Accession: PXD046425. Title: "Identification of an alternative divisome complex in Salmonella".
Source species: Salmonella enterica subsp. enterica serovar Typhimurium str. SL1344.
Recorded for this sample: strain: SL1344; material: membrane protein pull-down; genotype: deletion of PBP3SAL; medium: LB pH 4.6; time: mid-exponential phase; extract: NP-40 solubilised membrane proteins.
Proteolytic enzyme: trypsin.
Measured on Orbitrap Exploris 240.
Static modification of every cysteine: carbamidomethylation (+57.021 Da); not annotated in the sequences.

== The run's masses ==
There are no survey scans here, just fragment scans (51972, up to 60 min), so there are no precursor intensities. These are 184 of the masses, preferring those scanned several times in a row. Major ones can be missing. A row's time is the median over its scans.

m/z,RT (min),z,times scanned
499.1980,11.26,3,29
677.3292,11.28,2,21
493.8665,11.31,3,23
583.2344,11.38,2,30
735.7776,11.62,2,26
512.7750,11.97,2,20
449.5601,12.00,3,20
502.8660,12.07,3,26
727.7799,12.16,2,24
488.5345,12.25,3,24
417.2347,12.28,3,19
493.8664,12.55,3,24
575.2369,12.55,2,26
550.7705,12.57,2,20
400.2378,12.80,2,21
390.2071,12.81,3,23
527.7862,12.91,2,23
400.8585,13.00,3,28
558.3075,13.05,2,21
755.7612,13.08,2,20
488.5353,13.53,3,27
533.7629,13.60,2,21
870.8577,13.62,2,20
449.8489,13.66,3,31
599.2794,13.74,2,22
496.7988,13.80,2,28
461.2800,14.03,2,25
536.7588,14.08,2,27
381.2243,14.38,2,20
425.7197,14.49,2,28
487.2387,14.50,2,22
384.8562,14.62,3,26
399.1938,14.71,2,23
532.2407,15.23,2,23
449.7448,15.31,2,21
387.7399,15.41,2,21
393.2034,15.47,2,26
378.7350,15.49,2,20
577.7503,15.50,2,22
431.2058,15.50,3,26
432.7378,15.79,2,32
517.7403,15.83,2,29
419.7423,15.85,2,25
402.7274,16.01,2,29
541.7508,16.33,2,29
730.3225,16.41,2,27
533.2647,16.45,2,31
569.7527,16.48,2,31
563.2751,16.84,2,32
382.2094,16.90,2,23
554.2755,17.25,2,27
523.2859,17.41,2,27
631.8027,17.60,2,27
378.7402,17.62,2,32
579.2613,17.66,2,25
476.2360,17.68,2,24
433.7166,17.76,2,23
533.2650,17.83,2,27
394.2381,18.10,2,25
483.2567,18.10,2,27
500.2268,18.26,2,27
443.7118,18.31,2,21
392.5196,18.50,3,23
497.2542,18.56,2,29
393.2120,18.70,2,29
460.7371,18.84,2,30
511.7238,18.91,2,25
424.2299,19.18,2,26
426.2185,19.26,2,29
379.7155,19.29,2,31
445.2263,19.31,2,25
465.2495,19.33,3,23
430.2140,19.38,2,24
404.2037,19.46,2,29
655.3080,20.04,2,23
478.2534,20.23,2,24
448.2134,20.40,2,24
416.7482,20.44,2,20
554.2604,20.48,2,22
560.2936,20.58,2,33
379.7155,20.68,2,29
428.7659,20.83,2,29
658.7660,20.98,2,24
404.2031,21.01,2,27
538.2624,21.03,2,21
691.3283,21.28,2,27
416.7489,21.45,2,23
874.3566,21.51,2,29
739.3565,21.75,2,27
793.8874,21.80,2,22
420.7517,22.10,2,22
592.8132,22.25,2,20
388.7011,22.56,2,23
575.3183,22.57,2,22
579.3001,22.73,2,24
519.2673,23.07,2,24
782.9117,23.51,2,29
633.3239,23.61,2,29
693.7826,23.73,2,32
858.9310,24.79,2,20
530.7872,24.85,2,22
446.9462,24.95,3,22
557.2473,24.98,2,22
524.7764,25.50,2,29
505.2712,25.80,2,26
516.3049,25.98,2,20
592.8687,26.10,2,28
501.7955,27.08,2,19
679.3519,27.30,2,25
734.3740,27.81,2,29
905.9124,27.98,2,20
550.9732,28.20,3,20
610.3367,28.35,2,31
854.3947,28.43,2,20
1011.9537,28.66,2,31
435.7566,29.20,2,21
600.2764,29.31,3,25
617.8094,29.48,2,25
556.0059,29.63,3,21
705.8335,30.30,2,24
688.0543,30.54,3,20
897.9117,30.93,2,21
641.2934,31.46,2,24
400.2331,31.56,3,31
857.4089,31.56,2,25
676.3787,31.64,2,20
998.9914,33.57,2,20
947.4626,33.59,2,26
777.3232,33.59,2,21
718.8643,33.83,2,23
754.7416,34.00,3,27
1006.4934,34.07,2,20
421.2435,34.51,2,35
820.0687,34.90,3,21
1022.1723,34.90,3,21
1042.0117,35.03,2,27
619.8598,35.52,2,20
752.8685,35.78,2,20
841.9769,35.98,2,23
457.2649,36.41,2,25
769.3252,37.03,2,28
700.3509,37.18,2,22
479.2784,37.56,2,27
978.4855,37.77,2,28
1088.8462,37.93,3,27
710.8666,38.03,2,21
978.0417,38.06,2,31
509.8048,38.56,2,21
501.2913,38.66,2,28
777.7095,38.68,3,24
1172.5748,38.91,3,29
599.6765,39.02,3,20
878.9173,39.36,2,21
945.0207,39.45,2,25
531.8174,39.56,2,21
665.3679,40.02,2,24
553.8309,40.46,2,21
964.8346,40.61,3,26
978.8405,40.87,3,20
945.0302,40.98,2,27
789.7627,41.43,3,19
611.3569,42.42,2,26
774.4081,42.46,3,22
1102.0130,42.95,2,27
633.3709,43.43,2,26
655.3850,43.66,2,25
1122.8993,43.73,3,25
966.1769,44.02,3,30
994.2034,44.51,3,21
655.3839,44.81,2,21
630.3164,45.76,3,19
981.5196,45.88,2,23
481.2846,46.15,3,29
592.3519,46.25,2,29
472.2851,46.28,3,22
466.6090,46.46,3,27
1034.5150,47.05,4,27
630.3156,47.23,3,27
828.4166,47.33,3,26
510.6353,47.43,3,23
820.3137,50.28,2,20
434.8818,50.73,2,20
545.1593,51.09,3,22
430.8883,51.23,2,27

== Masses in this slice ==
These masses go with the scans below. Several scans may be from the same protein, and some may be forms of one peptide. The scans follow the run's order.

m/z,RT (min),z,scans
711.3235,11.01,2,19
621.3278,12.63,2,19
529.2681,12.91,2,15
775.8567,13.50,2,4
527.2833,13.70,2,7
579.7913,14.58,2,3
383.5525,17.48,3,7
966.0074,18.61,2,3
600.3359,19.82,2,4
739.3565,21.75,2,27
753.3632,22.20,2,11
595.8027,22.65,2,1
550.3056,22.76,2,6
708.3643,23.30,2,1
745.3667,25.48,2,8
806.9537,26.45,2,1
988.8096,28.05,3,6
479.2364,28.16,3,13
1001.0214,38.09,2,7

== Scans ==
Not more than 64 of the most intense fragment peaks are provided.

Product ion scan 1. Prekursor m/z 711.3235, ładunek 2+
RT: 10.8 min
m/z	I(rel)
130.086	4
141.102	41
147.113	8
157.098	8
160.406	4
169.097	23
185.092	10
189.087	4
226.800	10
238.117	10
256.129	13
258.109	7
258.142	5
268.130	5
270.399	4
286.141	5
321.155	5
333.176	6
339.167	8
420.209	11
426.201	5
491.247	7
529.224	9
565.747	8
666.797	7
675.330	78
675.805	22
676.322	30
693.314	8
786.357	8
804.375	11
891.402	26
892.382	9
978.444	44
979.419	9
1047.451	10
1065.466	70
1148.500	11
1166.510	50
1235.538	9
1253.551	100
Proposed peptide: APSTSSSEPSASGEK (confidence 99%)
From: Cell division protein DamX (damX, Q8ZLK3)
Marked peaks: y1 = 147.113 | y3 = 333.176 | y4 = 420.209 | y5 = 491.247 | y7 = 675.330 | y8 = 804.375 | y9 = 891.402 | y10 = 978.444 | y11 = 1065.466 | y12 = 1166.510 | y13 = 1253.551 | y14^2 = 675.805 | b2 = 169.097 | b3 = 256.129 | y1-17 = 130.086 | y2-18 = 258.142 | y8-18 = 786.357 | y11-18 = 1047.451 | y12-18 = 1148.500 | y13-18 = 1235.538 | y14-18^2 = 666.797 | b3-18 = 238.117 | b4-18 = 339.167 | b5-18 = 426.201 | a2 = 141.102 | PS-28 internal = 157.098 | PS internal = 185.092 | ST internal = 189.087 | PST-18 internal = 268.130 | PST internal = 286.141 | PSASGE internal = 529.224

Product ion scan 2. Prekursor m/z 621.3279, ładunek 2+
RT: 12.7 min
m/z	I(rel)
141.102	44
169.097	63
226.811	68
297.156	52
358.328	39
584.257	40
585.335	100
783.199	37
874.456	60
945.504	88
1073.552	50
Proposed peptide: PAQASTTPVAGGGK (confidence 90%)
From: Cell division protein DamX (damX, Q8ZLK3)
Marked peaks: y7 = 585.335 | y10 = 874.456 | y11 = 945.504 | y12 = 1073.552 | b2 = 169.097 | b3 = 297.156 | a2 = 141.102

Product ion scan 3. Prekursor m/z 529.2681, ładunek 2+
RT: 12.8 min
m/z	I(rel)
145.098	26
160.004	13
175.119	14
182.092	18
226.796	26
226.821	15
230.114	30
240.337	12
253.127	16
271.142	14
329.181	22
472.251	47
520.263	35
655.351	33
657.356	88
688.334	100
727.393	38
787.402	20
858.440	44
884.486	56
Proposed peptide: QAAVSEPAER (confidence 99%)
From: Cell division protein DamX (damX, Q8ZLK3)
Marked peaks: y1 = 175.119 | y4 = 472.251 | y6 = 688.334 | y7 = 787.402 | y8 = 858.440 | b3 = 271.142 | b2-18 = 182.092 | b3-18 = 253.127 | p-18^2 = 520.263

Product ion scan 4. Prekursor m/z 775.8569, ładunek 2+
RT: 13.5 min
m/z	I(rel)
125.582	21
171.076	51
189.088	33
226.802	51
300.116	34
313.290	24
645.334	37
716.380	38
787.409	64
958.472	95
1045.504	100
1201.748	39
Proposed peptide: STESTSGNAANNELR (confidence 90%)
From: Phosphotransferase RcsD (yojN, A0A0H3NDQ0)
Marked peaks: y5 = 645.334 | y7 = 787.409 | y9 = 958.472 | y10 = 1045.504 | b2 = 189.088 | b2-18 = 171.076 | b3-18 = 300.116

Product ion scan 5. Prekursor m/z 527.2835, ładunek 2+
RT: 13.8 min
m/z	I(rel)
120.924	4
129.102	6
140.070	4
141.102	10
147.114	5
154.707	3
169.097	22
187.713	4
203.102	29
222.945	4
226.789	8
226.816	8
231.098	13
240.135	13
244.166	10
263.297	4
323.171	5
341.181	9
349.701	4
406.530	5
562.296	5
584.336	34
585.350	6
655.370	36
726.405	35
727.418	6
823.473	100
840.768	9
Proposed peptide: TEPAAPAATPK (confidence 99%)
From: Cell division protein DamX (damX, Q8ZLK3)
Marked peaks: y1 = 147.114 | y2 = 244.166 | y6 = 584.336 | y7 = 655.370 | y8 = 726.405 | y9 = 823.473 | b2 = 231.098 | y1-18 = 129.102 | a2 = 203.102 | PA-28 internal = 141.102 | PA internal = 169.097 | PAA internal = 240.135 | PAAT internal = 341.181

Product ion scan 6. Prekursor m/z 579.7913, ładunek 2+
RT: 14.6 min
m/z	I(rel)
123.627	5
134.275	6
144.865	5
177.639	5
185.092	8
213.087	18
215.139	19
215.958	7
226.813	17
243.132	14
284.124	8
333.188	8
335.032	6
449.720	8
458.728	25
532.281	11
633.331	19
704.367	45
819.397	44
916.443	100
Proposed peptide: IEPDATQATGR (confidence 99%)
From: Phosphotransferase RcsD (yojN, A0A0H3NDQ0)
Marked peaks: y3 = 333.188 | y5 = 532.281 | y6 = 633.331 | y7 = 704.367 | y8 = 819.397 | y9 = 916.443 | y9^2 = 458.728 | b2 = 243.132 | y9-18^2 = 449.720 | a2 = 215.139 | PD-28 internal = 185.092 | PD internal = 213.087 | PDA internal = 284.124

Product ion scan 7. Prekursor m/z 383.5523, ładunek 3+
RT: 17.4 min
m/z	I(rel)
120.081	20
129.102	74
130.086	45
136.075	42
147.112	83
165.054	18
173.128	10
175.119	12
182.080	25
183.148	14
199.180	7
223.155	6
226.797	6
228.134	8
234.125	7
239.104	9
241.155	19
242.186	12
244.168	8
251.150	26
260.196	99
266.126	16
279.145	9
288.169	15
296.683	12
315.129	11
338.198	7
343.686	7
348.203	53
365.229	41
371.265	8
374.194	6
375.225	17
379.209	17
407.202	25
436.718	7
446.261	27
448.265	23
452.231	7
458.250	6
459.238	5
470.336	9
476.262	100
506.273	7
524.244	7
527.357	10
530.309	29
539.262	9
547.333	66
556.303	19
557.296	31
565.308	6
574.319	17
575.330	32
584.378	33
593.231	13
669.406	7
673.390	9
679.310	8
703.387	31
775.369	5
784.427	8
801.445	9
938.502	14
Proposed peptide: PLHQVQADLK (confidence 99%)
From: Cell division protein DamX (damX, Q8ZLK3)
Marked peaks: y1 = 147.112 | y2 = 260.196 | y3 = 375.225 | y4 = 446.261 | y5 = 574.319 | y6 = 673.390 | y7 = 801.445 | y8 = 938.502 | b3 = 348.203 | b4 = 476.262 | b5 = 575.330 | b5^2 = 288.169 | b6 = 703.387 | y1-18 = 129.102 | y1-17 = 130.086 | y2-18 = 242.186 | y5-18 = 556.303 | y5-17 = 557.296 | y7-17 = 784.427 | b4-18 = 458.250 | b4-17 = 459.238 | b6-17^2 = 343.686 | b8-17^2 = 436.718 | a2 = 183.148 | a4 = 448.265 | a5 = 547.333 | LH-28 internal = 223.155 | QV internal = 228.134 | LH internal = 251.150 | HQ internal = 266.126 | QAD internal = 315.129 | LHQ internal = 379.209

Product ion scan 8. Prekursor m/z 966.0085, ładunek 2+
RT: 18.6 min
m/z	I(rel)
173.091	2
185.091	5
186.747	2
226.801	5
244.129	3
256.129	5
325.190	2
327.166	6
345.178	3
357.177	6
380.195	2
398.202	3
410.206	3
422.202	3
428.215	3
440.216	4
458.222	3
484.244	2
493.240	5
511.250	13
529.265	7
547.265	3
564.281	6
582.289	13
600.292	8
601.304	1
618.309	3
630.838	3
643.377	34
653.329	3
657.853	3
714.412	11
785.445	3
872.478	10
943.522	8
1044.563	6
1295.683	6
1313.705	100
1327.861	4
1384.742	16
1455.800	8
Proposed peptide: ATTTTAAPTATASAAPVQTAK (confidence 99%)
From: Cell division protein DamX (damX, Q8ZLK3)
Marked peaks: y6 = 643.377 | y7 = 714.412 | y8 = 785.445 | y9 = 872.478 | y10 = 943.522 | y11 = 1044.563 | y14 = 1313.705 | y15 = 1384.742 | b2 = 173.091 | b6 = 547.265 | b7 = 618.309 | y14-18 = 1295.683 | b3-18 = 256.129 | b4-18 = 357.177 | b5-18 = 458.222 | b6-18 = 529.265 | b7-18 = 600.292 | TAA internal = 244.129 | SAAP internal = 327.166 | TTAA internal = 345.178

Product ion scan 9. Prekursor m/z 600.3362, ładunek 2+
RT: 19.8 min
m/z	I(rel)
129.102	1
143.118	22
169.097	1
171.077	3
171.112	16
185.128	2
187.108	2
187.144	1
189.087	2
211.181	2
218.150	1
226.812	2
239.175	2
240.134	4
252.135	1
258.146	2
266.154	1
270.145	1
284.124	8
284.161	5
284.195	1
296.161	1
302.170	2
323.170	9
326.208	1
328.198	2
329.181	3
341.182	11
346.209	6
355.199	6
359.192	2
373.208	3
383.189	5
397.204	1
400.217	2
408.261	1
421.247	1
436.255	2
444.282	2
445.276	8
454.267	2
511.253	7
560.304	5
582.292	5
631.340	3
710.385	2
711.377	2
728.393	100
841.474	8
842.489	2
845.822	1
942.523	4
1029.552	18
Proposed peptide: AVSTLPADVQAK (confidence 99%)
From: Cell division protein DamX (damX, Q8ZLK3)
Marked peaks: y2 = 218.150 | y3 = 346.209 | y4 = 445.276 | y5 = 560.304 | y6 = 631.340 | y7 = 728.393 | y8 = 841.474 | y9 = 942.523 | y10 = 1029.552 | b2 = 171.112 | b3 = 258.146 | b4 = 359.192 | y1-18 = 129.102 | y3-18 = 328.198 | y3-17 = 329.181 | y7-18 = 710.385 | b3-18 = 240.134 | b4-18 = 341.182 | b5-18 = 454.267 | a2 = 143.118 | PA internal = 169.097 | ST-18 internal = 171.077 | VS internal = 187.108 | ST internal = 189.087 | PAD internal = 284.124 | STL-18 internal = 284.161 | STL internal = 302.170 | PADV internal = 383.189 | LPAD internal = 397.204 | PADVQ internal = 511.253 | PADVQA internal = 582.292

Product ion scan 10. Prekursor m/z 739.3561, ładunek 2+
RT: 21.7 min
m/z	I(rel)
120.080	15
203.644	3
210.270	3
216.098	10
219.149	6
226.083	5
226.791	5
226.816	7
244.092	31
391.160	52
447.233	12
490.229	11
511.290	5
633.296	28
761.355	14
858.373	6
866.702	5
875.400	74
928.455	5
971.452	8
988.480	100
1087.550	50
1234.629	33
Proposed peptide: NEFVINQGEGTGGR (confidence 99%)
From: Peptidoglycan D,D-transpeptidase FtsI (ftsI, Q7CR83)
Marked peaks: y5 = 447.233 | y7 = 633.296 | y8 = 761.355 | y9 = 875.400 | y10 = 988.480 | y11 = 1087.550 | y12 = 1234.629 | b2 = 244.092 | b3 = 391.160 | b4 = 490.229 | y9-17 = 858.373 | y10-17 = 971.452 | b2-18 = 226.083 | a2 = 216.098 | Imm-F = 120.080

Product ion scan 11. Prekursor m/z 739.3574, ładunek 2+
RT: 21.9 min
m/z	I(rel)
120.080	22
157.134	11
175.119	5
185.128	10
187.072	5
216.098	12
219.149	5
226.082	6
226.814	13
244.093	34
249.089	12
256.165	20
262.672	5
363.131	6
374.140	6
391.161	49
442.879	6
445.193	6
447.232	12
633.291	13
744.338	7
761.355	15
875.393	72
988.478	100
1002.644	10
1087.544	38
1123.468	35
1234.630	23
The same precursor as scan 10 and at about the same time. The peaks in common include that scan's b3, y5, y7, y8, y9, y10, y11 and y12.
Proposed peptide: NEFVINQGEGTGGR (confidence 99%)
From: Peptidoglycan D,D-transpeptidase FtsI (ftsI, Q7CR83)
Marked peaks: y1 = 175.119 | y5 = 447.232 | y7 = 633.291 | y8 = 761.355 | y9 = 875.393 | y10 = 988.478 | y11 = 1087.544 | y12 = 1234.630 | b2 = 244.093 | b3 = 391.161 | y8-17 = 744.338 | b2-18 = 226.082 | b3-17 = 374.140 | a2 = 216.098 | GE internal = 187.072 | Imm-F = 120.080

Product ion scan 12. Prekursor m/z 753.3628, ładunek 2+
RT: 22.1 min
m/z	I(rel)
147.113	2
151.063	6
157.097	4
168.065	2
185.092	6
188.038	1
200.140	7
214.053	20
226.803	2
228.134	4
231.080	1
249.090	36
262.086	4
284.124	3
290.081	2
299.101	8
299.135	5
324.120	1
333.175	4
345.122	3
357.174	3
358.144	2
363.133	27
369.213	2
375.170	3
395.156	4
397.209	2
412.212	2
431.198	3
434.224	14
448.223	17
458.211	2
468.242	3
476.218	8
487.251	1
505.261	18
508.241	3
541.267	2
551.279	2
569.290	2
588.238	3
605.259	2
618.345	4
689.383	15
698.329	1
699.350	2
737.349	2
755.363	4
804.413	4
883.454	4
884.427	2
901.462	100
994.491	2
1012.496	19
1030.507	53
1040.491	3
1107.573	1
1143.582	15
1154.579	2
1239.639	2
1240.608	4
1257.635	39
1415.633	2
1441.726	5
Proposed peptide: TM(ox)NIEPDALATGEK (confidence 99%)
From: Peptidoglycan D,D-transpeptidase FtsI (ftsI, Q7CR83)
Marked peaks: y1 = 147.113 | y3 = 333.175 | y4 = 434.224 | y5 = 505.261 | y6 = 618.345 | y7 = 689.383 | y8 = 804.413 | y9 = 901.462 | y10 = 1030.507 | y11 = 1143.582 | y12 = 1257.635 | b2 = 249.090 | b3 = 363.133 | b4 = 476.218 | b5 = 605.259 | y5-18 = 487.251 | y9-18 = 883.454 | y9-17 = 884.427 | y10-18 = 1012.496 | y12-17 = 1240.608 | b2-64 = 185.092 | b2-18 = 231.080 | b3-64 = 299.135 | b3-18 = 345.122 | b4-18 = 458.211 | b5-17 = 588.238 | a4 = 448.223 | NI-28 internal = 200.140 | NI internal = 228.134 | M(ox)N internal = 262.086 | PDA internal = 284.124 | NIE internal = 357.174 | M(ox)NI internal = 375.170 | PDAL internal = 397.209 | PDALA internal = 468.242 | PDALAT internal = 569.290

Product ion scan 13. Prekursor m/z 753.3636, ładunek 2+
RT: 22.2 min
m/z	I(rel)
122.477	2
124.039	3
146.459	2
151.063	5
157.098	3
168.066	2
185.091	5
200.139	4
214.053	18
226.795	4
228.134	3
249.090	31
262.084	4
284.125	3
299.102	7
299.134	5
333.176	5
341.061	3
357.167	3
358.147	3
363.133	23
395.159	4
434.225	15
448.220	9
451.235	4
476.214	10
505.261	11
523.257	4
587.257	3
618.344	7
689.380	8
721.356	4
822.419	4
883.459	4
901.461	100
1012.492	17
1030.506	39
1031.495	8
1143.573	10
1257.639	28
The same precursor as scan 12 and at about the same time. The peaks in common include that scan's y3, y4, y5, y6, y7, y9, y10 and y12.
Proposed peptide: TM(ox)NIEPDALATGEK (confidence 99%)
From: Peptidoglycan D,D-transpeptidase FtsI (ftsI, Q7CR83)
Marked peaks: y3 = 333.176 | y4 = 434.225 | y5 = 505.261 | y6 = 618.344 | y7 = 689.380 | y9 = 901.461 | y9^2 = 451.235 | y10 = 1030.506 | y12 = 1257.639 | b2 = 249.090 | b3 = 363.133 | b4 = 476.214 | y9-18 = 883.459 | y10-18 = 1012.492 | b2-64 = 185.091 | b3-64 = 299.134 | a4 = 448.220 | p-64^2 = 721.356 | NI-28 internal = 200.139 | NI internal = 228.134 | M(ox)N internal = 262.084 | PDA internal = 284.125

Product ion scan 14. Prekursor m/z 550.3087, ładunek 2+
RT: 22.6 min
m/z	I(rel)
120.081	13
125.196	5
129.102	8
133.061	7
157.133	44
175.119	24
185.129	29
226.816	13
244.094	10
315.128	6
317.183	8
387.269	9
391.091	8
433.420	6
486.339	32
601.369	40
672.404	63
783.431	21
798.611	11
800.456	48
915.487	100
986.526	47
Proposed peptide: LADQADVLVR (confidence 99%)
From: Phosphotransferase RcsD (yojN, A0A0H3NDQ0)
Marked peaks: y1 = 175.119 | y3 = 387.269 | y4 = 486.339 | y5 = 601.369 | y6 = 672.404 | y7 = 800.456 | y8 = 915.487 | y9 = 986.526 | b2 = 185.129 | y7-17 = 783.431 | a2 = 157.133 | DQ internal = 244.094 | ADQ internal = 315.128

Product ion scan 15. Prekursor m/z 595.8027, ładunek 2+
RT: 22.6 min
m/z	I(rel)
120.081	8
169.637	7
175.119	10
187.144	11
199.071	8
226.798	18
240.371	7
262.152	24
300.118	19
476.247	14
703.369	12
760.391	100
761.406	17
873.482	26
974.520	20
Proposed peptide: ESTIGNIVDSR (confidence 99%)
From: Phosphotransferase RcsD (yojN, A0A0H3NDQ0)
Marked peaks: y1 = 175.119 | y2 = 262.152 | y4 = 476.247 | y6 = 703.369 | y7 = 760.391 | y8 = 873.482 | y9 = 974.520 | b2-18 = 199.071 | b3-18 = 300.118

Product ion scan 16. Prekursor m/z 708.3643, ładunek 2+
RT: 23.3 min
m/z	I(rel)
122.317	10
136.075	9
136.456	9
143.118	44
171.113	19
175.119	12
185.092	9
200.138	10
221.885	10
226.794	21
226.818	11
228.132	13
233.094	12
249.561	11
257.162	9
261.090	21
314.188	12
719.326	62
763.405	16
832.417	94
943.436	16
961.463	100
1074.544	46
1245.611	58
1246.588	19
Proposed peptide: AVGNLELSNDEVR (confidence 99%)
From: Stringent starvation protein B (G1W53_22630, A0A719I3Z6)
Marked peaks: y1 = 175.119 | y6 = 719.326 | y7 = 832.417 | y8 = 961.463 | y9 = 1074.544 | y11 = 1245.611 | b2 = 171.113 | b3 = 228.132 | y2-17 = 257.162 | y8-18 = 943.436 | a2 = 143.118 | a3 = 200.138

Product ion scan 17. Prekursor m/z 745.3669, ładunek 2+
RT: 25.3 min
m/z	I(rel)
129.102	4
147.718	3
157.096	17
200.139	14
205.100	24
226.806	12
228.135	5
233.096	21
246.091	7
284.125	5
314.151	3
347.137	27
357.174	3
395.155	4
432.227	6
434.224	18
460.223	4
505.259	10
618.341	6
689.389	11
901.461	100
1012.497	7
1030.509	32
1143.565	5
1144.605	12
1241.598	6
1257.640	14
Against scan 12, this peptide measures about 15.99 Da lighter. The peaks in common include that scan's y4, y5, y6, y7, y9, y10 and y12. Shifted by that mass: scan 12's b2 to 233.096, b3 to 347.137, b4 to 460.223.
Proposed peptide: TMNIEPDALATGEK (confidence 99%)
From: Peptidoglycan D,D-transpeptidase FtsI (ftsI, Q7CR83)
Marked peaks: y4 = 434.224 | y5 = 505.259 | y6 = 618.341 | y7 = 689.389 | y9 = 901.461 | y10 = 1030.509 | y12 = 1257.640 | b2 = 233.096 | b3 = 347.137 | b4 = 460.223 | y1-18 = 129.102 | y10-18 = 1012.497 | a2 = 205.100 | a4 = 432.227 | NI-28 internal = 200.139 | NI internal = 228.135 | MN internal = 246.091 | PDA internal = 284.125 | NIE internal = 357.174

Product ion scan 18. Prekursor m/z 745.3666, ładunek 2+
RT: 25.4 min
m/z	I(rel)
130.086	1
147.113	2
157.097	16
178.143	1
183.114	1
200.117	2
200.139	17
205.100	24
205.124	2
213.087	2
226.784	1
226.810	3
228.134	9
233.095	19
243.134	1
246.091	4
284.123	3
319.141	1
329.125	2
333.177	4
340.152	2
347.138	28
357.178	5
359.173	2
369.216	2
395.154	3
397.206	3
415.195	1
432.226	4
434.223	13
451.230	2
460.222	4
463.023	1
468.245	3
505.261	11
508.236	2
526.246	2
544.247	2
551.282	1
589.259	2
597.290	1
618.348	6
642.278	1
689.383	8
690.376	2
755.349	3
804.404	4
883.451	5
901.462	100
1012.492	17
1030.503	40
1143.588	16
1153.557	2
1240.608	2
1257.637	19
Same precursor as scan 17 and at about the same time. The peaks in common include scan 17's b4, y4, y5, y6, y7, y9, y10 and y12.
Proposed peptide: TMNIEPDALATGEK (confidence 99%)
From: Peptidoglycan D,D-transpeptidase FtsI (ftsI, Q7CR83)
Marked peaks: y1 = 147.113 | y3 = 333.177 | y4 = 434.223 | y5 = 505.261 | y6 = 618.348 | y7 = 689.383 | y8 = 804.404 | y9 = 901.462 | y9^2 = 451.230 | y10 = 1030.503 | y11 = 1143.588 | y12 = 1257.637 | b2 = 233.095 | b3 = 347.138 | b4 = 460.222 | b5 = 589.259 | y1-17 = 130.086 | y9-18 = 883.451 | y10-18 = 1012.492 | y12-17 = 1240.608 | b3-18 = 329.125 | a2 = 205.100 | a3 = 319.141 | a4 = 432.226 | NI-28 internal = 200.139 | PD internal = 213.087 | NI internal = 228.134 | IE internal = 243.134 | MN internal = 246.091 | PDA internal = 284.123 | NIE internal = 357.178 | MNI internal = 359.173 | PDAL internal = 397.206 | PDALA internal = 468.245

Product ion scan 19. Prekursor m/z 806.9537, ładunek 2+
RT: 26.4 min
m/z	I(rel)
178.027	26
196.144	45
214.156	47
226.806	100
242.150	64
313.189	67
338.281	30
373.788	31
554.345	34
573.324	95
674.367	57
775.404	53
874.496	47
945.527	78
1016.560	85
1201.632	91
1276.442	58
Proposed peptide: QLAVNAAAVTTPESLK (confidence 99%)
From: Phosphotransferase RcsD (yojN, A0A0H3NDQ0)
Marked peaks: y5 = 573.324 | y6 = 674.367 | y8 = 874.496 | y9 = 945.527 | y10 = 1016.560 | y12 = 1201.632 | b2 = 242.150 | b3 = 313.189 | a2 = 214.156

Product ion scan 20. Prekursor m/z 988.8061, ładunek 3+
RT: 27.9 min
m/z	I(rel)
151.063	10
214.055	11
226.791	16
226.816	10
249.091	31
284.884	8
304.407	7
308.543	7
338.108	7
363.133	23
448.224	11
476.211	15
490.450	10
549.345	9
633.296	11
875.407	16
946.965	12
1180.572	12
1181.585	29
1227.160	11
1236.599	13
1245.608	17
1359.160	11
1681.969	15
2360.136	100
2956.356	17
Compared with scan 13, this peptide measures about 1458.68 Da heavier. The peaks in common include that scan's b2, b3 and b4. Shifted by that mass, divided by the ion's charge: that scan's y9 to 2360.136 (y23 here), y9^2 to 1180.572 (y23^2 here).
Proposed peptide: TM(ox)NIEPDALATGEKNEFVINQGEGTGGR (confidence 90%)
From: Peptidoglycan D,D-transpeptidase FtsI (ftsI, Q7CR83)
Marked peaks: y7 = 633.296 | y9 = 875.407 | y18^2 = 946.965 | y23 = 2360.136 | y23^2 = 1180.572 | b2 = 249.091 | b3 = 363.133 | b4 = 476.211 | y24-17^2 = 1236.599 | a4 = 448.224

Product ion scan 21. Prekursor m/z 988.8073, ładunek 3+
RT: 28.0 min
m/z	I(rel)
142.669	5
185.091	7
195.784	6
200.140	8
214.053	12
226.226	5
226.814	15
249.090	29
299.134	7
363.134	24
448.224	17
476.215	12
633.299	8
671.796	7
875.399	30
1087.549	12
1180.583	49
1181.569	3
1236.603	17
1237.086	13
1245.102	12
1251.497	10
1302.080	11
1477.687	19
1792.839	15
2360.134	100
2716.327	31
The same precursor as scan 20 and at about the same time. Shared peaks include scan 20's b2, b3, b4, y7, y9, y23 and y23^2.
Proposed peptide: TM(ox)NIEPDALATGEKNEFVINQGEGTGGR (confidence 90%)
From: Peptidoglycan D,D-transpeptidase FtsI (ftsI, Q7CR83)
Marked peaks: y7 = 633.299 | y9 = 875.399 | y11 = 1087.549 | y14 = 1477.687 | y23 = 2360.134 | y23^2 = 1180.583 | y24^2 = 1245.102 | y26 = 2716.327 | b2 = 249.090 | b3 = 363.134 | b4 = 476.215 | y24-17^2 = 1236.603 | b2-64 = 185.091 | b3-64 = 299.134 | a4 = 448.224

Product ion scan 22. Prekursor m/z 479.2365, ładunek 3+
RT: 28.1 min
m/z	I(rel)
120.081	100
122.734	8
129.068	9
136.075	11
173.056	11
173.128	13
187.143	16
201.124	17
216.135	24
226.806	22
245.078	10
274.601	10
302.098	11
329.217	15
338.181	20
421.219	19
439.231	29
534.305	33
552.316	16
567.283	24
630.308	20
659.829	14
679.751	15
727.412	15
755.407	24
Proposed peptide: unassigned

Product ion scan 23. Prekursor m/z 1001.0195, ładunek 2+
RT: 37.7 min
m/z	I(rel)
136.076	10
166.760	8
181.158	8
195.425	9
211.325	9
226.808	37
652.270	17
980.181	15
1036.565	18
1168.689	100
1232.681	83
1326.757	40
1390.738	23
Proposed peptide: YYGGAVSAPVFGAIM(ox)GGVLR (confidence 60%)
From: Peptidoglycan D,D-transpeptidase FtsI (ftsI, Q7CR83), if the peptide is right
Marked peaks: y10 = 1036.565 | y12 = 1232.681 | y14 = 1390.738 | y12-64 = 1168.689 | y14-64 = 1326.757 | Imm-Y = 136.076

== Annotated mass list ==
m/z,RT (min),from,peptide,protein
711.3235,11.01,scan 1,APSTSSSEPSASGEK,damX
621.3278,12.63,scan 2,PAQASTTPVAGGGK,damX
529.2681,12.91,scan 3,QAAVSEPAER,damX
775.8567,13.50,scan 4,STESTSGNAANNELR,yojN
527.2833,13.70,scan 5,TEPAAPAATPK,damX
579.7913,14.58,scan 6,IEPDATQATGR,yojN
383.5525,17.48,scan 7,PLHQVQADLK,damX
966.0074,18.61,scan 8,ATTTTAAPTATASAAPVQTAK,damX
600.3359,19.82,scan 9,AVSTLPADVQAK,damX
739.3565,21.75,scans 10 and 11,NEFVINQGEGTGGR,ftsI
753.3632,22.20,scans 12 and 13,TM(ox)NIEPDALATGEK,ftsI
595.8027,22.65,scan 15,ESTIGNIVDSR,yojN
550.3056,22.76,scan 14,LADQADVLVR,yojN
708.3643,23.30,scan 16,AVGNLELSNDEVR,Stringent starvation protein B (A0A719I3Z6)
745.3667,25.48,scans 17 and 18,TMNIEPDALATGEK,ftsI
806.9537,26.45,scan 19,QLAVNAAAVTTPESLK,yojN
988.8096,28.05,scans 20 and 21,TM(ox)NIEPDALATGEKNEFVINQGEGTGGR,ftsI
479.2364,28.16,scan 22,unassigned,-
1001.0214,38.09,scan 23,YYGGAVSAPVFGAIM(ox)GGVLR (uncertain),"ftsI, if the peptide is right"

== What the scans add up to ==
- Scans 1, 2, 3, 5, 7, 8 and 9: 7 peptides of Cell division protein DamX (damX, Q8ZLK3). These scans cover residues 120-134, 237-246, 284-329, 399-410 and 416-425 of its 425 residues.
- Scans 4, 6, 14, 15 and 19: 5 peptides of Phosphotransferase RcsD (yojN, A0A0H3NDQ0). These scans cover residues 172-182, 250-260, 337-351 and 479-504 of its 889 residues.
- Scans 10, 11, 12, 13, 17, 18, 20 and 21: 3 peptides of Peptidoglycan D,D-transpeptidase FtsI (ftsI, Q7CR83). These scans cover residues 560-587 of its 588 residues. Scan 23 may belong here too.